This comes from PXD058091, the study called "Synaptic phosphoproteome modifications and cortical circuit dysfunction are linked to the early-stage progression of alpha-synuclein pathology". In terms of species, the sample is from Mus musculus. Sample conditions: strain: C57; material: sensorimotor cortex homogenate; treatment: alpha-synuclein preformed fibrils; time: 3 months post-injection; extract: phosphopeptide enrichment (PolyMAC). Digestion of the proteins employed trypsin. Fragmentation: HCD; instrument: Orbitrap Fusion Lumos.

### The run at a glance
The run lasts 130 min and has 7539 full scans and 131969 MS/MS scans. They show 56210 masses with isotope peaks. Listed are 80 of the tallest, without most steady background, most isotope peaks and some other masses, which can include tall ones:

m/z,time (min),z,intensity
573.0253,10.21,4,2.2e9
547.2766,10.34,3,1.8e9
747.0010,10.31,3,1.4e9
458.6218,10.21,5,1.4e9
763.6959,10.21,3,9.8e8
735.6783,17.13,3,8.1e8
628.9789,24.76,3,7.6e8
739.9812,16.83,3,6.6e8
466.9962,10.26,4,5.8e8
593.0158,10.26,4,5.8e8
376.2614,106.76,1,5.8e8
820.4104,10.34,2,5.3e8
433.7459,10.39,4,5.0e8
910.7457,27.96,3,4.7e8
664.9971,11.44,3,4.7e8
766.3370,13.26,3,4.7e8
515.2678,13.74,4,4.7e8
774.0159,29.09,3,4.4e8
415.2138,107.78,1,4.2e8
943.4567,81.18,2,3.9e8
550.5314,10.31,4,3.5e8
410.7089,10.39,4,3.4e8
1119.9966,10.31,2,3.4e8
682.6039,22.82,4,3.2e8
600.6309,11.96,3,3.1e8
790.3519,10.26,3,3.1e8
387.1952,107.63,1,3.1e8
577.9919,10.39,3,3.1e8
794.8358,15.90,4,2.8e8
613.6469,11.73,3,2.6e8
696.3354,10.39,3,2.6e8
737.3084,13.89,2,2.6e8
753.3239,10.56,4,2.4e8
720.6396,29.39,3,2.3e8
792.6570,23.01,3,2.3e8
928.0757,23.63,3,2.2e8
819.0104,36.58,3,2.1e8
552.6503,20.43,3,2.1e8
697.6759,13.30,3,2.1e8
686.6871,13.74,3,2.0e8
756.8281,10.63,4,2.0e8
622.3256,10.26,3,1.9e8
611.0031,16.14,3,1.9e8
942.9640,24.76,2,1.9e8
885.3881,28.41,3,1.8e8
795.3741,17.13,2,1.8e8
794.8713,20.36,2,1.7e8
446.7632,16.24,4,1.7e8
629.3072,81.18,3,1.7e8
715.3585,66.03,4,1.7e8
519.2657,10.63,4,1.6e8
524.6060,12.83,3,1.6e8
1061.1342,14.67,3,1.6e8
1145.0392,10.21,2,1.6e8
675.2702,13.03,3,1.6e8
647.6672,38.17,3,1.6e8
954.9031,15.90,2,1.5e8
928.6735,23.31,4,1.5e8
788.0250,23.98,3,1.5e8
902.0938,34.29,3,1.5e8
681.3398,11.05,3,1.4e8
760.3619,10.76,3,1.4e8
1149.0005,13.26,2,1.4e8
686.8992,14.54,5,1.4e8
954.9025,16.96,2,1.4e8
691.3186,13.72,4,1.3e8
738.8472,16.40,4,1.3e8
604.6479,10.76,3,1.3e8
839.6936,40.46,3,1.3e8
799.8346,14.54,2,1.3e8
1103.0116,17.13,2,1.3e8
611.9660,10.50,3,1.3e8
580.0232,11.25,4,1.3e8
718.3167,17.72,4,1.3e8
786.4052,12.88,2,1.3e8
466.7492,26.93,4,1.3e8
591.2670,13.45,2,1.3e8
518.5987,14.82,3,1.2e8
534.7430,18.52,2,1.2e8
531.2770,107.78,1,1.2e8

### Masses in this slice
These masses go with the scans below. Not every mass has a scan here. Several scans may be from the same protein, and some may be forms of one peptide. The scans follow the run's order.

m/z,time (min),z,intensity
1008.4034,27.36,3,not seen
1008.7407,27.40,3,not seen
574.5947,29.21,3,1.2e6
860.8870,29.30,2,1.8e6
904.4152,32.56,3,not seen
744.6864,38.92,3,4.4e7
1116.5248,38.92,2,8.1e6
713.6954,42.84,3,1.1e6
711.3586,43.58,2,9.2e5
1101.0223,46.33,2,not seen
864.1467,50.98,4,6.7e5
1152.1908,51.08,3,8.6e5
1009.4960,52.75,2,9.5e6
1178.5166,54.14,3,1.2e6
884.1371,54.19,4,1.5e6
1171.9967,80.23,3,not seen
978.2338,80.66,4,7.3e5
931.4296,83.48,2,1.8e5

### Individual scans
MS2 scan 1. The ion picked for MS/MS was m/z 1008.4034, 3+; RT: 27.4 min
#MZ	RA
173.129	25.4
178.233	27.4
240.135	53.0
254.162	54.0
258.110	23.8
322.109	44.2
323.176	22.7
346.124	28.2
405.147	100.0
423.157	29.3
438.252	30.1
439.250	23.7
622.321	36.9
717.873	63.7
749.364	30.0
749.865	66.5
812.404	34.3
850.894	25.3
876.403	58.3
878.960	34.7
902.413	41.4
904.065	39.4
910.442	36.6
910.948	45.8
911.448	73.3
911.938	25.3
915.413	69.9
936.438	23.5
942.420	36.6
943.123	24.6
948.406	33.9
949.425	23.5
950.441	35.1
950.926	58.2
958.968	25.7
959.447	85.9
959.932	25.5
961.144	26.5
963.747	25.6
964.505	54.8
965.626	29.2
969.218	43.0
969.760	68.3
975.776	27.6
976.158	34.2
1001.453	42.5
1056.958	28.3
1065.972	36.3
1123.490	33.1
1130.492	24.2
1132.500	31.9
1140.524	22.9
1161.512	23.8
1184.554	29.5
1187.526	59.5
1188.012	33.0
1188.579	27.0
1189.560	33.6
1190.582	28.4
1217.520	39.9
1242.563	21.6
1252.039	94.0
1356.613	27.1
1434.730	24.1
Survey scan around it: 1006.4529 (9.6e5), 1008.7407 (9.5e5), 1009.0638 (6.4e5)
Hits:
#1 SEEKPETVEEEDRAAEATEDQETS[+79.9663]M[+15.9949]S	favoured
#2 SEEKPETVEEEDRAAEATEDQETSM[+15.9949]S[+79.9663]	outside chance
Ions assigned (top candidate):
- b3, 346.124
- b15^2+, 850.894
- b16^2+, 915.413
- b17^2+, 950.926
- b18^2+, 1001.453
- b19^2+, 1065.972
- b20^2+, 1123.490
- b21^2+, 1187.526
- b22^2+, 1252.039
- y3-H3PO4, 322.109
- y4-H3PO4, 423.157
- b10-H2O, 1140.524
- b17-NH3^2+, 942.420
- b19-H2O^2+, 1056.958

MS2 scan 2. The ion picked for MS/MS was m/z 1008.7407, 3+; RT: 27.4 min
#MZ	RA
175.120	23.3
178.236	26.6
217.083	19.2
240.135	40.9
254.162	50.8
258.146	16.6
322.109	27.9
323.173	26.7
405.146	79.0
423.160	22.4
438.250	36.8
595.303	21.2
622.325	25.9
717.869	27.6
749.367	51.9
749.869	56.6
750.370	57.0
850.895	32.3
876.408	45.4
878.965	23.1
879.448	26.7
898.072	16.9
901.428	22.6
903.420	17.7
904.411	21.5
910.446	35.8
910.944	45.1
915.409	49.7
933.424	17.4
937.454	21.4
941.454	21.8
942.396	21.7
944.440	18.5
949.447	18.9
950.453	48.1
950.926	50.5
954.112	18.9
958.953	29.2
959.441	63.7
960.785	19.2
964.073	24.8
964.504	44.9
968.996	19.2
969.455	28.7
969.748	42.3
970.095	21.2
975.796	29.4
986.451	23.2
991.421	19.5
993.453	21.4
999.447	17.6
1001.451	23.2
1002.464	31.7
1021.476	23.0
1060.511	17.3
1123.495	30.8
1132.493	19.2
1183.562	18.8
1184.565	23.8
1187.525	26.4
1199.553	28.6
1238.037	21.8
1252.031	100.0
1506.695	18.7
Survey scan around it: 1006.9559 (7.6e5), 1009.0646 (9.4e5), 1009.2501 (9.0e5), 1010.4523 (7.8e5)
Hits:
#1 SEEKPETVEEEDRAAEATEDQETS[+79.9663]M[+15.9949]S isolated at M+1	favoured
#2 SEEKPETVEEEDRAAEATEDQET[+79.9663]SM[+15.9949]S isolated at M+1	outside chance
Ions assigned (top candidate):
- b2, 217.083
- b15^2+, 850.895
- b16^2+, 915.409
- b17^2+, 950.926
- b18^2+, 1001.451
- b20^2+, 1123.495
- b21^2+, 1187.525
- b22^2+, 1252.031
- y3-H3PO4, 322.109
- y4-H3PO4, 423.160
- b17-NH3^2+, 942.396

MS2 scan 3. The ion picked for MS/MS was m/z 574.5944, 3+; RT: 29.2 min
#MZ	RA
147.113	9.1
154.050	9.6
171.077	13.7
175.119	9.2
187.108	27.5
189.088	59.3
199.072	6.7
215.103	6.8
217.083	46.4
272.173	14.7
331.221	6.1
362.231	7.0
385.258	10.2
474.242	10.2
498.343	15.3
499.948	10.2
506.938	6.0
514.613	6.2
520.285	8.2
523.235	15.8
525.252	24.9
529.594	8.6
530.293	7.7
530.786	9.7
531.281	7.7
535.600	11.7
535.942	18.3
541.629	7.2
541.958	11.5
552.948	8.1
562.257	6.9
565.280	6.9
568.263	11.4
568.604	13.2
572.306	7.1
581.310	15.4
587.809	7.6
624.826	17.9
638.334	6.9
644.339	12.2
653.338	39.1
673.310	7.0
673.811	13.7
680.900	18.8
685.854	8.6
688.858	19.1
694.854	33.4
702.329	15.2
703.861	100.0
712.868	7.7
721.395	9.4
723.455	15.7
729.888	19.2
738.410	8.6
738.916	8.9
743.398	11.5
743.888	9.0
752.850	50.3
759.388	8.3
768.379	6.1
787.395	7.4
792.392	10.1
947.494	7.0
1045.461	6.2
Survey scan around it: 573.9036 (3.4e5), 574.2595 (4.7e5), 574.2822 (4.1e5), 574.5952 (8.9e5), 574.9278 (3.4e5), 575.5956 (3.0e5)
Hits:
#1 SETGSTIS[+79.9663]MSSLERR isolated at M+1	uncertain
#2 SETGSTISMSS[+79.9663]LERR isolated at M+1	outside chance
#3 SETGSTISMS[+79.9663]SLERR isolated at M+1	outside chance
Ions assigned (top candidate):
- y1, 175.119
- y2, 331.221
- y8, 1045.461
- y8^2+, 523.235
- y11^2+, 673.811
- y12^2+, 702.329
- y13^2+, 752.850
- b2, 217.083
- y8-H3PO4, 947.494
- y8-H3PO4^2+, 474.242
- y9-H3PO4^2+, 530.786
- y10-H3PO4^2+, 581.310
- y11-H3PO4^2+, 624.826
- y12-H3PO4^2+, 653.338
- y13-H3PO4^2+, 703.861
- y14-H3PO4^2+, 768.379
- b2-H2O, 199.072
- a2, 189.088
- prec-H2O^3+, 568.263

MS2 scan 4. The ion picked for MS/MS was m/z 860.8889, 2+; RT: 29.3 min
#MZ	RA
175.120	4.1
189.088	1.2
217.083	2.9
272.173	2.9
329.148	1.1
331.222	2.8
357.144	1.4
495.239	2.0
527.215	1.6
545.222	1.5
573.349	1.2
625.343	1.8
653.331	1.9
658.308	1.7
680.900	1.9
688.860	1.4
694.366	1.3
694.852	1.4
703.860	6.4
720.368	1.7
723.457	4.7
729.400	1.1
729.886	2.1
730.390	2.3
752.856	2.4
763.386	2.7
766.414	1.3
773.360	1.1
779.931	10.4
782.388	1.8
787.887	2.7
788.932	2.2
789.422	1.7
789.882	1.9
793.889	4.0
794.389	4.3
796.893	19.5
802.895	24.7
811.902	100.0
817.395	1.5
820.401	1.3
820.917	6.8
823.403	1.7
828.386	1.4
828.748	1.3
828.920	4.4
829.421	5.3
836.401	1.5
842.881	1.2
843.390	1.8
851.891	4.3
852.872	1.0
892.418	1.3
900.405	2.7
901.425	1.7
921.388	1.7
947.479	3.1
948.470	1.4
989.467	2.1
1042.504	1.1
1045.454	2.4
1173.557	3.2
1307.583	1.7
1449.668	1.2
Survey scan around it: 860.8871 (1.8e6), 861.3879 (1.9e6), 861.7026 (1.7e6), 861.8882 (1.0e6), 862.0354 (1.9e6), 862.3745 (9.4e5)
Hits:
#1 SETGSTIS[+79.9663]MSSLERR	outside chance
#2 SETGSTISMSS[+79.9663]LERR	outside chance
#3 SETGSTISMS[+79.9663]SLERR	outside chance
#4 SETGS[+79.9663]TISMSSLERR	outside chance
Ions assigned (top candidate):
- y1, 175.120
- y2, 331.222
- y4, 573.349
- y8, 1045.454
- b2, 217.083
- y6-H2O, 729.400
- y6-NH3, 730.390
- y8-H3PO4, 947.479
- y12-H3PO4^2+, 653.331
- y13-H3PO4^2+, 703.860
- b4-H2O, 357.144
- b6-H2O, 545.222
- b7-H2O, 658.308
- a2, 189.088
- prec-H3PO4^2+, 811.902

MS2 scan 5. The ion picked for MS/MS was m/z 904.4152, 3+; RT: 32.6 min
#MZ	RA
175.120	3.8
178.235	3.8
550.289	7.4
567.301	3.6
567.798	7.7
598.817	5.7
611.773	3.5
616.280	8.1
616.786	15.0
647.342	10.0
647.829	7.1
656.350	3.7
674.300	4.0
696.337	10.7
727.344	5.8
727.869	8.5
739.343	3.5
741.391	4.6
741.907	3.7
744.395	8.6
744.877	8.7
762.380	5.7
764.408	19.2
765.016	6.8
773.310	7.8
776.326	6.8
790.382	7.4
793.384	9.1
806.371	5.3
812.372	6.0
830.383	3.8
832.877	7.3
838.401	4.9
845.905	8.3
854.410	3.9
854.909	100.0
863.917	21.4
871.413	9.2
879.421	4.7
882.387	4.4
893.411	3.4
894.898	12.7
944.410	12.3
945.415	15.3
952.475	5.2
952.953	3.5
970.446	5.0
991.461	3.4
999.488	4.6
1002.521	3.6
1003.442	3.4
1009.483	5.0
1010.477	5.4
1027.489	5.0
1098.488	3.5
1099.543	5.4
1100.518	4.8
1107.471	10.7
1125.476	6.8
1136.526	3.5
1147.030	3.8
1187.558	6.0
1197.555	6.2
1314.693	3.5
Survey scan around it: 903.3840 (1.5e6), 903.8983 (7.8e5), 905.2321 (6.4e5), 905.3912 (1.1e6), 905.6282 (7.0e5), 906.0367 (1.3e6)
Hits:
#1 ARSSY[+79.9663]GAPPSAPPPPPPPPPQGGS[+79.9663]QR isolated at M+1	favoured
#2 ARSS[+79.9663]YGAPPSAPPPPPPPPPQGGS[+79.9663]QR isolated at M+1	outside chance
#3 ARS[+79.9663]SYGAPPSAPPPPPPPPPQGGS[+79.9663]QR isolated at M+1	outside chance
Ions assigned (top candidate):
- y1, 175.120
- y9, 1003.442
- y10, 1100.518
- y11, 1197.555
- y13^2+, 696.337
- y15^2+, 793.384
- b7, 773.310
- b11, 1125.476
- b12^2+, 611.773
- b17^2+, 854.410
- y10-H3PO4, 1002.521
- y11-H3PO4^2+, 550.289
- y12-H3PO4^2+, 598.817
- y13-H3PO4^2+, 647.342
- y15-H3PO4^2+, 744.395
- y17-NH3^2+, 863.917
- b11-H2O, 1107.471
- b17-NH3^2+, 845.905
- b20-NH3^2+, 991.461
- prec-H3PO4^3+, 871.413
- b17^2+ M+1, 854.909

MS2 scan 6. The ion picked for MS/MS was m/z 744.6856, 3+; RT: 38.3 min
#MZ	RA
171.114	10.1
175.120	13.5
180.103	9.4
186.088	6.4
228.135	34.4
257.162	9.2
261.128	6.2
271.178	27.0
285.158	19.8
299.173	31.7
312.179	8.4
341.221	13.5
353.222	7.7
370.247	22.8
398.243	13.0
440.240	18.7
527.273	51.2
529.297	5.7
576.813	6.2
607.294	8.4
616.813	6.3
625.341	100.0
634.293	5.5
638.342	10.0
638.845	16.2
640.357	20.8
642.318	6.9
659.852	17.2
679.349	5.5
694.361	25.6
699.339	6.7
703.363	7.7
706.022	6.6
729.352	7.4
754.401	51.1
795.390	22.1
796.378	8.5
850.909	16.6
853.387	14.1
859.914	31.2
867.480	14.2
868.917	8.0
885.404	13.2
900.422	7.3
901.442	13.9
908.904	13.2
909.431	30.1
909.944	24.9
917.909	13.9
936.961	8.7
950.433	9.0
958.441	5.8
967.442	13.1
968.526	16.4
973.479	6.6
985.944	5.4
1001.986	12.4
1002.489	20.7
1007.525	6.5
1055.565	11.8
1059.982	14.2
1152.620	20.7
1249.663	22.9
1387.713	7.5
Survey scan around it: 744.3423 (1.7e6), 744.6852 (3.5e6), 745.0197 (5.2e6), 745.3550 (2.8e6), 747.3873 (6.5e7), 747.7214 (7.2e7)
Hits:
#1 LGGAVEDSSS[+79.9663]PPSTLNLSGAHR	probable
Ions assigned:
- y1, 175.120
- y2, 312.179
- y4, 440.240
- y5, 527.273
- y6, 640.357
- y7, 754.401
- y8, 867.480
- y9, 968.526
- y10, 1055.565
- y11, 1152.620
- y11^2+, 576.813
- y12, 1249.663
- y12^2+, 625.341
- y16^2+, 853.387
- y17^2+, 917.909
- y18^2+, 967.442
- y21^2+, 1059.982
- b2, 171.114
- b3, 228.135
- b4, 299.173
- b5, 398.243
- b7, 642.318
- b8, 729.352
- y13-H3PO4^2+, 659.852
- y14-H3PO4^2+, 703.363
- y17-H3PO4^2+, 868.917
- y17-H2O^2+, 908.904
- y18-H2O^2+, 958.441
- b10-H3PO4, 885.404
- a4, 271.178
- a5, 370.247
- int. GGA, 186.088
- int. GGAV, 285.158
- int. LNL, 341.221

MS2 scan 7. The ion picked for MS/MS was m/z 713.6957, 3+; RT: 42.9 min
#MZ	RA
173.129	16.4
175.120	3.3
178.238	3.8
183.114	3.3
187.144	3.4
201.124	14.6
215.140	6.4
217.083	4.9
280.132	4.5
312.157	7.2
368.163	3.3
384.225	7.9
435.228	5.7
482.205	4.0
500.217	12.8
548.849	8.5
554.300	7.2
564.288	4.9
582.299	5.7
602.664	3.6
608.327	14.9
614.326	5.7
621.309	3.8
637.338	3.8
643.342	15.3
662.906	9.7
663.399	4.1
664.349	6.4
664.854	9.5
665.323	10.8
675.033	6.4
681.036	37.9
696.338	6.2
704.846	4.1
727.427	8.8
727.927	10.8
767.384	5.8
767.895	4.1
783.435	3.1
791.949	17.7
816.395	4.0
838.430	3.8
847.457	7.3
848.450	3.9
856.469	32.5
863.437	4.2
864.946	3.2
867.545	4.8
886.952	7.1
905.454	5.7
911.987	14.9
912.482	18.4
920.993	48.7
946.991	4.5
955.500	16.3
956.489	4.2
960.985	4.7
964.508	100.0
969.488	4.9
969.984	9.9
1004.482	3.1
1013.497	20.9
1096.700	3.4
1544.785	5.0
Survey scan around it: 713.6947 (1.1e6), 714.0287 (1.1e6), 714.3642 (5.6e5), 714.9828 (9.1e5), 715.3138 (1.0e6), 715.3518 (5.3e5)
Hits:
#1 ISEEEELDTKLTRIPS[+79.9663]AK	secure
Ions assigned:
- y4, 482.205
- y15^2+, 905.454
- y16^2+, 969.984
- y17^2+, 1013.497
- b2, 201.124
- b13, 1544.785
- y4-H3PO4, 384.225
- y8-H3PO4, 867.545
- y10-H3PO4, 1096.700
- y10-H3PO4^2+, 548.849
- y12-H3PO4^2+, 662.906
- y13-H3PO4^2+, 727.427
- y13-NH3^2+, 767.895
- y14-H3PO4^2+, 791.949
- y15-H3PO4^2+, 856.469
- y16-H3PO4^2+, 920.993
- y16-H2O^2+, 960.985
- y17-H3PO4^2+, 964.508
- y17-H2O^2+, 1004.482
- b2-H2O, 183.114
- b3-H2O, 312.157
- b16-H3PO4^2+, 912.482
- a2, 173.129
- prec-H3PO4^3+, 681.036
- int. LT-CO, 187.144
- int. LT, 215.140
- int. SE, 217.083
- y13-H3PO4^2+ M+1, 727.927

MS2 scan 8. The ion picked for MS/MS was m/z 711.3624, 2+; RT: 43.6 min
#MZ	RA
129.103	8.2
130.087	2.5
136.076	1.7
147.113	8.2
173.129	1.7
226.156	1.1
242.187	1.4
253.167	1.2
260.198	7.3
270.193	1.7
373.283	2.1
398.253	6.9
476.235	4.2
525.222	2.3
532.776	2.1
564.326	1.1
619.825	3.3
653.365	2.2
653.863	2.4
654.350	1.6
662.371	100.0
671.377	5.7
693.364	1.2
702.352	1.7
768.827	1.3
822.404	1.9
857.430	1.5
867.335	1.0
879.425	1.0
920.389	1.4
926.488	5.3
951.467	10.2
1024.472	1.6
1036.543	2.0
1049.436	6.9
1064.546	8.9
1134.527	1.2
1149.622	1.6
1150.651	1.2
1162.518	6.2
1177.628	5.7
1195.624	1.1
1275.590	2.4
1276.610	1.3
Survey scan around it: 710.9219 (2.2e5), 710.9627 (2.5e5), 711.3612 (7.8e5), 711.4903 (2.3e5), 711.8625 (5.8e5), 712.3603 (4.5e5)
Hits:
#1 IRQPS[+79.9663]EEEIIK	secure
Ions assigned:
- y1, 147.113
- y2, 260.198
- y3, 373.283
- y8, 1024.472
- b2, 270.193
- b3, 398.253
- b7, 920.389
- b8, 1049.436
- b8^2+, 525.222
- b9, 1162.518
- b10, 1275.590
- y1-H2O, 129.103
- y1-NH3, 130.087
- y2-H2O, 242.187
- y8-H3PO4, 926.488
- b2-NH3, 253.167
- b5-H3PO4, 564.326
- b6-H3PO4, 693.364
- b8-H3PO4, 951.467
- b8-H3PO4^2+, 476.235
- b9-H3PO4, 1064.546
- b9-H3PO4^2+, 532.776
- b10-H3PO4, 1177.628
- a9, 1134.527
- prec-H3PO4^2+, 662.371
- prec-H2O^2+, 702.352

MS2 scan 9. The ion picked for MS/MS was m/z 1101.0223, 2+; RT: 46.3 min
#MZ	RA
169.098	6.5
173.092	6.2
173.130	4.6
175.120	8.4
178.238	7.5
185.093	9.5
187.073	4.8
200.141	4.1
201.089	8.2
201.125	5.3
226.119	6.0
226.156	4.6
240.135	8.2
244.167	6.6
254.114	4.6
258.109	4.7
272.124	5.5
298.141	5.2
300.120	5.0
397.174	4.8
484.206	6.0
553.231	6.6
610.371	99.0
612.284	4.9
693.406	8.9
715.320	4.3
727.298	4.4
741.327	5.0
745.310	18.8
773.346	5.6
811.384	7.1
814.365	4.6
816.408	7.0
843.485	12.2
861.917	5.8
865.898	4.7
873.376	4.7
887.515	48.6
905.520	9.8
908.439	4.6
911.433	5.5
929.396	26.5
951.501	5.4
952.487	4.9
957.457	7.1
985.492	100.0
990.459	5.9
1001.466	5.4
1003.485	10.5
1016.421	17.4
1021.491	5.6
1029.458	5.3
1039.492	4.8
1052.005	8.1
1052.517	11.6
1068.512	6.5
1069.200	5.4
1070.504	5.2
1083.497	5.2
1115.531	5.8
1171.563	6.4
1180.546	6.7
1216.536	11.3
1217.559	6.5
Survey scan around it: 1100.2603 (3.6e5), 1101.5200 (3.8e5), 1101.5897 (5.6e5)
Hits:
#1 SLSPSPDSSTAADPPT[+79.9663]PPQLR	probable
Ions assigned:
- y1, 175.120
- y5, 610.371
- y8, 985.492
- y10, 1171.563
- b2, 201.125
- b13, 1216.536
- y6-H3PO4, 693.406
- y8-H3PO4, 887.515
- y16-H3PO4^2+, 816.408
- b12-H2O, 1083.497
- a2, 173.130
- int. TA, 173.092
- int. SP, 185.093
- int. AD, 187.073
- int. PQ, 226.119
- int. SPS-H2O, 254.114
- int. AAD, 258.109
- int. SPS, 272.124
- int. SPD, 300.120
- int. PSPD, 397.174
- int. PSPDS, 484.206

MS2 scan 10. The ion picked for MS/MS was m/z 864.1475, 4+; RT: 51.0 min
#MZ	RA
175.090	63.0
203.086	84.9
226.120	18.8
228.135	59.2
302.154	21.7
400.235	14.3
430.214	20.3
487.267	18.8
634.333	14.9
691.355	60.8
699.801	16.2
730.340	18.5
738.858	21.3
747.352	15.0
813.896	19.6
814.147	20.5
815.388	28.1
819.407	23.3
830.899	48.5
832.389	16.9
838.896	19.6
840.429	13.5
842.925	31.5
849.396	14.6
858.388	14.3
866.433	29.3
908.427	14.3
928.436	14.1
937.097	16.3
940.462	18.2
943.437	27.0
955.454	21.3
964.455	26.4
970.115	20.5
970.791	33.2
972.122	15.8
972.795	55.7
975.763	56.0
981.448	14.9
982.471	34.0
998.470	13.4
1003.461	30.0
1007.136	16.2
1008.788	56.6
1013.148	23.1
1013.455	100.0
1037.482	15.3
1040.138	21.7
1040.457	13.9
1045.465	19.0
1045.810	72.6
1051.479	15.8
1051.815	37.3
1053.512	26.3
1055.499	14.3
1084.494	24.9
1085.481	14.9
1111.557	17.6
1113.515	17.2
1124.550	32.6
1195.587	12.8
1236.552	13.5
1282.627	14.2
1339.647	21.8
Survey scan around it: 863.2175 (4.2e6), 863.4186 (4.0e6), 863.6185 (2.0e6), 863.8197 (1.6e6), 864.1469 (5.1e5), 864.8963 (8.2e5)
Hits:
#1 AMVQVSDQTMHSIPTS[+79.9663]PSHGSAAAYQGFSPQR	probable
Ions assigned:
- y3, 400.235
- y4, 487.267
- y5, 634.333
- y6, 691.355
- y7, 819.407
- y8, 982.471
- y9, 1053.512
- y10, 1124.550
- y11, 1195.587
- y12, 1282.627
- y13, 1339.647
- y14^2+, 738.858
- y16^2+, 830.899
- y19^2+, 1013.455
- y21^2+, 1113.515
- y27^3+, 975.763
- y28^3+, 1008.788
- y29^3+, 1051.479
- y30^3+, 1084.494
- b2, 203.086
- b3, 302.154
- b4, 430.214
- b15^2+, 813.896
- b24^2+, 1236.552
- y8-H2O, 964.455
- y14-NH3^2+, 730.340
- b9-NH3, 943.437
- b20-H3PO4^2+, 1037.482
- a2, 175.090
- int. PQ, 226.120
- int. VQ, 228.135
- y29^3+ M+1, 1051.815

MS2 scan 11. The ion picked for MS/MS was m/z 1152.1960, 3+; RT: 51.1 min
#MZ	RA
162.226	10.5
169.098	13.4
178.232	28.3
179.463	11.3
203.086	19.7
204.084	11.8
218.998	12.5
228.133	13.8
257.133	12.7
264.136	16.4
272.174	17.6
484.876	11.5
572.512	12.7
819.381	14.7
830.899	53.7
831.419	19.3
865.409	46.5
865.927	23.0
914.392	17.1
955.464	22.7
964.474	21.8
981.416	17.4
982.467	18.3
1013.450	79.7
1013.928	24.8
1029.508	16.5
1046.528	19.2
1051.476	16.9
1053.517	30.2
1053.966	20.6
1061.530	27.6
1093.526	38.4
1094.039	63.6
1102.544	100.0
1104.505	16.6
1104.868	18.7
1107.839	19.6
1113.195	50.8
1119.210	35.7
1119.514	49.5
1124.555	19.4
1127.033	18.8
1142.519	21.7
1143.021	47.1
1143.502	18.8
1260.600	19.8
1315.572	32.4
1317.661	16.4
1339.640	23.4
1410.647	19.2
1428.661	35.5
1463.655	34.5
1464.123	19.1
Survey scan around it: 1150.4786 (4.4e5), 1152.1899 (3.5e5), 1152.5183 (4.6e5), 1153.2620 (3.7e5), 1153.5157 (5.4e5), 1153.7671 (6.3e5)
Hits:
#1 AMVQVSDQTMHSIPTS[+79.9663]PSHGSAAAYQGFSPQR isolated at M+1	probable
Ions assigned:
- y8, 982.467
- y9, 1053.517
- y10, 1124.555
- y13, 1339.640
- y16^2+, 830.899
- y17^2+, 914.392
- y19^2+, 1013.450
- y29^3+, 1051.476
- b2, 203.086
- b12, 1315.572
- b13, 1428.661
- y8-H2O, 964.474
- y17-H3PO4^2+, 865.409
- y21-H2O^2+, 1104.505
- b13-H2O, 1410.647
- prec-H3PO4^3+, 1119.210

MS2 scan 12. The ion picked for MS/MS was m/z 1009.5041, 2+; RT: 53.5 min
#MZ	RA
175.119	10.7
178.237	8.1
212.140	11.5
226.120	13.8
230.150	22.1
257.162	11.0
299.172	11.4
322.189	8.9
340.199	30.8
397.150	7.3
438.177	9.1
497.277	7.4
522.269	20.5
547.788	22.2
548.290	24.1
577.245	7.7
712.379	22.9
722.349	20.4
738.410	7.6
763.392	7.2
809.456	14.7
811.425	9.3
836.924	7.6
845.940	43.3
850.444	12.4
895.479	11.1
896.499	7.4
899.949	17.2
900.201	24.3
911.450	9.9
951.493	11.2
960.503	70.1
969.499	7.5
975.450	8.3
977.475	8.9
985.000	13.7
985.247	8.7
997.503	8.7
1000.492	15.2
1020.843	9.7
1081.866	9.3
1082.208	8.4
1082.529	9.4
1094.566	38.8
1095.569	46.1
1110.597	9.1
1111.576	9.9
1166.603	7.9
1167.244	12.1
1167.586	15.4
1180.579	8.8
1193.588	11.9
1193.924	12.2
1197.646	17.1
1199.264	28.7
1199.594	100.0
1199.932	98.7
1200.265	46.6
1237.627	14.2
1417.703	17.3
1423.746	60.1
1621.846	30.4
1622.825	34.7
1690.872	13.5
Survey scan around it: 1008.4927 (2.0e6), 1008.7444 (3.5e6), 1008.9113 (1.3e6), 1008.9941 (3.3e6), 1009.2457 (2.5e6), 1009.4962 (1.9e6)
Hits:
#1 TKS[+79.9663]PTPESSTIASYVTLR	probable
Ions assigned:
- y1, 175.119
- y6, 738.410
- y7, 809.456
- y11, 1197.646
- y13, 1423.746
- y13^2+, 712.379
- y15, 1621.846
- y15^2+, 811.425
- b2, 230.150
- b3, 397.150
- y16-H3PO4, 1690.872
- y16-H3PO4^2+, 845.940
- b2-H2O, 212.140
- b3-H3PO4, 299.172
- b5-H3PO4, 497.277
- b5-H2O, 577.245
- b11-H3PO4, 1111.576
- prec-H3PO4^2+, 960.503
- prec-H2O^2+, 1000.492

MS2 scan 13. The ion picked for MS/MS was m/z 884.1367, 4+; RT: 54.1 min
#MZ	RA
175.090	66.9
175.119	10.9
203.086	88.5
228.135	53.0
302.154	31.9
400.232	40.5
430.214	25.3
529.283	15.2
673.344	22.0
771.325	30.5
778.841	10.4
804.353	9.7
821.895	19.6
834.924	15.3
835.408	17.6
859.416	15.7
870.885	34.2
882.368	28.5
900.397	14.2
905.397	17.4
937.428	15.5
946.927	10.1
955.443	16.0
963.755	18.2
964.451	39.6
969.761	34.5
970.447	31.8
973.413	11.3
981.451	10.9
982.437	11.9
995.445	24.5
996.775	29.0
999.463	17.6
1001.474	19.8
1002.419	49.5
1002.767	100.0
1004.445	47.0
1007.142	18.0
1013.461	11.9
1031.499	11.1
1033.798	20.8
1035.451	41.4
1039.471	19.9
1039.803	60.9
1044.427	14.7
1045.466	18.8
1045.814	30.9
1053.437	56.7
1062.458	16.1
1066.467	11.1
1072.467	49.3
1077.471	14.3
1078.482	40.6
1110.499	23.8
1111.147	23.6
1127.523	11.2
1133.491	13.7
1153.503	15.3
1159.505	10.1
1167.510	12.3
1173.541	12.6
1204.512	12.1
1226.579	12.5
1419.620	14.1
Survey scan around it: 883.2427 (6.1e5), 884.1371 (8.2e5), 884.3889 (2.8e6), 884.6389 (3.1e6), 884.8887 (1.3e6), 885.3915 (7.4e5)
Compared with scan 10, this peptide measures about 79.96 Da heavier. Shared peaks include that scan's b2, b3, b4 and y3. Shifted by that mass, divided by the ion's charge: that scan's y6 to 771.325, y9 to 1133.491, y10 to 1204.512, y13 to 1419.620, y14^2+ to 778.841.
Hits:
#1 AMVQVSDQTMHSIPTS[+79.9663]PSHGSAAAYQGFS[+79.9663]PQR	secure
Ions assigned:
- y1, 175.119
- y3, 400.232
- y6, 771.325
- y8, 1062.458
- y9, 1133.491
- y10, 1204.512
- y13, 1419.620
- y14^2+, 778.841
- y16^2+, 870.885
- y19^2+, 1053.437
- y21^2+, 1153.503
- y26^3+, 973.413
- y27^3+, 1002.419
- y28^3+, 1035.451
- y30^3+, 1111.147
- b2, 203.086
- b3, 302.154
- b4, 430.214
- b5, 529.283
- b8, 859.416
- y6-H3PO4, 673.344
- y7-NH3, 882.368
- y8-H2O, 1044.427
- y16-H3PO4^2+, 821.895
- y17-H3PO4^2+, 905.397
- y19-H3PO4^2+, 1004.445
- b20-H2O^2+, 1077.471
- a2, 175.090
- int. VQ, 228.135

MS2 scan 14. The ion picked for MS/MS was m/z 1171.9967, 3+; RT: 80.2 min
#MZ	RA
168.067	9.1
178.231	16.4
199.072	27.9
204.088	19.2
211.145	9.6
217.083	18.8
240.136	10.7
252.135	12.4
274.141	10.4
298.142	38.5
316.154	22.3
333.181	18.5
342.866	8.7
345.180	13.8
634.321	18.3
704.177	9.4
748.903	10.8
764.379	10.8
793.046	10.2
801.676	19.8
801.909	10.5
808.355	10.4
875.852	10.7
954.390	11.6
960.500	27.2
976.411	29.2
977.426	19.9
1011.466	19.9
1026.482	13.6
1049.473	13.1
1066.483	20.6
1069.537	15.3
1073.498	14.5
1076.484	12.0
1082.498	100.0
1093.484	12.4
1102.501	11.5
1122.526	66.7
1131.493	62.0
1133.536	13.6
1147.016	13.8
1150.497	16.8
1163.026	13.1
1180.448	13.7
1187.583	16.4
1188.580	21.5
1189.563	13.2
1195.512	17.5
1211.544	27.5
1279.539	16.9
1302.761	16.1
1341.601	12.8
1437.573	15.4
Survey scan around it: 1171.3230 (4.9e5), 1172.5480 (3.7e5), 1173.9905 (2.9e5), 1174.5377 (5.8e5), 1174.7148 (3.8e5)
Hits: unassigned

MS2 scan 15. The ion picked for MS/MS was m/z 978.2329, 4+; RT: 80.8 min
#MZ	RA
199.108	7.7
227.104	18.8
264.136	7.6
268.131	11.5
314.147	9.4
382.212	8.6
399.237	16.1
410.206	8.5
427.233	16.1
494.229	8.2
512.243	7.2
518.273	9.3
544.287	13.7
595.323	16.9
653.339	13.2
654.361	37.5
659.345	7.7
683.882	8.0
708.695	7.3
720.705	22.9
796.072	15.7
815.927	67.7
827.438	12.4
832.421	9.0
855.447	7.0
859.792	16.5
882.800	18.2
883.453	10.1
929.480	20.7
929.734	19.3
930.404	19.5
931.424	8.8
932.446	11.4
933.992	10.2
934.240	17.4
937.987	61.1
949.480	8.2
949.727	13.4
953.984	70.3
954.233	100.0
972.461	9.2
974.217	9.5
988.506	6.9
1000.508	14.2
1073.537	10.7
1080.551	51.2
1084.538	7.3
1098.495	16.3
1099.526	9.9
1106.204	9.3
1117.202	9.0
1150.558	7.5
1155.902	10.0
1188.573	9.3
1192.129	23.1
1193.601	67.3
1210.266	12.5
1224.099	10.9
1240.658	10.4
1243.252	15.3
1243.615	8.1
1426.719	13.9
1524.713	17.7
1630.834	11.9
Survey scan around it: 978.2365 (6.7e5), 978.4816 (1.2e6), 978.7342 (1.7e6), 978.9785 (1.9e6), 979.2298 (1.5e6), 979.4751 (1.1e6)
Hits:
#1 AGQGIPAPPEAS[+79.9663]PTAVPEPSTPFPPVLASGMSHPPPTSR	uncertain
Ions assigned:
- y6, 654.361
- y16, 1630.834
- y16^2+, 815.927
- y16^3+, 544.287
- y18^2+, 937.987
- y19^2+, 988.506
- y19^3+, 659.345
- y21^2+, 1080.551
- y21^3+, 720.705
- y23^2+, 1193.601
- y23^3+, 796.072
- b4, 314.147
- b5, 427.233
- b7, 595.323
- b16, 1524.713
- y18-NH3^2+, 929.480
- b5-NH3, 410.206
- a5, 399.237
- int. PT, 199.108
- int. PE, 227.104

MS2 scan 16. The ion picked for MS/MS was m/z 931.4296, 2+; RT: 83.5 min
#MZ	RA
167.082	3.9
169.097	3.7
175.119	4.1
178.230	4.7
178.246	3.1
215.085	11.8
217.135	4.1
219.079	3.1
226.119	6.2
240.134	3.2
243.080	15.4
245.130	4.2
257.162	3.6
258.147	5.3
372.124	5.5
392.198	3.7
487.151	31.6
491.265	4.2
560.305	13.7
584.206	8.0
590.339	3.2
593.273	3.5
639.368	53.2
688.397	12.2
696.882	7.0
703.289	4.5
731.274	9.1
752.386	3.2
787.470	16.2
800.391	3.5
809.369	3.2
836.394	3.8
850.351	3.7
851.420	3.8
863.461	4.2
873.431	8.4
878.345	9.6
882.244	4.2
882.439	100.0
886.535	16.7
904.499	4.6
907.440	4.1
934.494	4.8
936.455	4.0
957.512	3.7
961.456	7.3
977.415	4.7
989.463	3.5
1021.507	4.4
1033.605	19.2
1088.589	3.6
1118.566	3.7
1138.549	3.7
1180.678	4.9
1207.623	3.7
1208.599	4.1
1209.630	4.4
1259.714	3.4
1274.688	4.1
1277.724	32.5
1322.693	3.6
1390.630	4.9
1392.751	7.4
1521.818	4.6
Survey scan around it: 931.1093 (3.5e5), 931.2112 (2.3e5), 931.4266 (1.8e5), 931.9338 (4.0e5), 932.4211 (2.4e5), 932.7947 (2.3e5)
Hits:
#1 [+42.0106]-S[+79.9663]MEDPFFVVKGEVQK	secure
Ions assigned:
- y5, 560.305
- y6, 688.397
- y7, 787.470
- y8, 886.535
- y9, 1033.605
- y10, 1180.678
- y11, 1277.724
- y11^2+, 639.368
- y12, 1392.751
- y12^2+, 696.882
- y13, 1521.818
- y2-H2O, 257.162
- y2-NH3, 258.147
- y11-H2O, 1259.714
- y13-H2O^2+, 752.386
- b2-H3PO4, 243.080
- b3-H3PO4, 372.124
- b4-H3PO4, 487.151
- b5-H3PO4, 584.206
- b6-H3PO4, 731.274
- b7-H3PO4, 878.345
- b8-H3PO4, 977.415
- b12-H3PO4, 1390.630
- prec-H3PO4^2+, 882.439
- int. PF-CO, 217.135
- int. PF, 245.130
- int. PFF, 392.198
- int. PFFV, 491.265
- int. PFFVV, 590.339

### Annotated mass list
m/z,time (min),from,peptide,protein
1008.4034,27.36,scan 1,SEEKPETVEEEDRAAEATEDQETS[+79.9663]M[+15.9949]S (site uncertain),Atcay
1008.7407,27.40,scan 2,SEEKPETVEEEDRAAEATEDQETS[+79.9663]M[+15.9949]S isolated at M+1 (uncertain),"Atcay, if the peptide is right"
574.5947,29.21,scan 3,SETGSTIS[+79.9663]MSSLERR isolated at M+1 (site uncertain),Adgrb3
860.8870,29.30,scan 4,SETGSTIS[+79.9663]MSSLERR (site uncertain),Adgrb3
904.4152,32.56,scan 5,ARSSY[+79.9663]GAPPSAPPPPPPPPPQGGS[+79.9663]QR isolated at M+1 (site uncertain),Tmem121b
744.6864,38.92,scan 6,LGGAVEDSSS[+79.9663]PPSTLNLSGAHR,Atcay
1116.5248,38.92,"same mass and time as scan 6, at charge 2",LGGAVEDSSS[+79.9663]PPSTLNLSGAHR,Atcay
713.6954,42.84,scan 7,ISEEEELDTKLTRIPS[+79.9663]AK,Pea15
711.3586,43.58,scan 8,IRQPS[+79.9663]EEEIIK,Pea15
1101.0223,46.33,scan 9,SLSPSPDSSTAADPPT[+79.9663]PPQLR,Plekha5
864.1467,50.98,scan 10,AMVQVSDQTMHSIPTS[+79.9663]PSHGSAAAYQGFSPQR,Plekha5
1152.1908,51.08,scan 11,AMVQVSDQTMHSIPTS[+79.9663]PSHGSAAAYQGFSPQR isolated at M+1,Plekha5
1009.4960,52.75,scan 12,TKS[+79.9663]PTPESSTIASYVTLR,Plekha5
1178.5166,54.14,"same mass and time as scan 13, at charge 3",AMVQVSDQTMHSIPTS[+79.9663]PSHGSAAAYQGFS[+79.9663]PQR,Plekha5
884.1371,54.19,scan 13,AMVQVSDQTMHSIPTS[+79.9663]PSHGSAAAYQGFS[+79.9663]PQR,Plekha5
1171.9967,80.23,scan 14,not assigned,-
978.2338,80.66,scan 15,AGQGIPAPPEAS[+79.9663]PTAVPEPSTPFPPVLASGMSHPPPTSR (uncertain),"Rad23a, if the peptide is right"
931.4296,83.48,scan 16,[+42.0106]-S[+79.9663]MEDPFFVVKGEVQK,Stx6

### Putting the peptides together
- Scans 1 and 6: 2 peptides of Caytaxin (Atcay, Q8BHE3). These scans cover residues 37-58 and 347-372 of its 372 residues. Scan 2 may belong here too.
- Scans 7 and 8: 2 peptides of Astrocytic phosphoprotein PEA-15 (Pea15, Q62048). These scans cover residues 89-106 and 112-122 of its 130 residues.
- Scans 9, 10, 11, 12 and 13: 3 peptides of Pleckstrin homology domain containing, family A member 5 (Plekha5, E9Q6H8). These scans cover residues 535-566, 1018-1035 and 1241-1261 of its 1269 residues.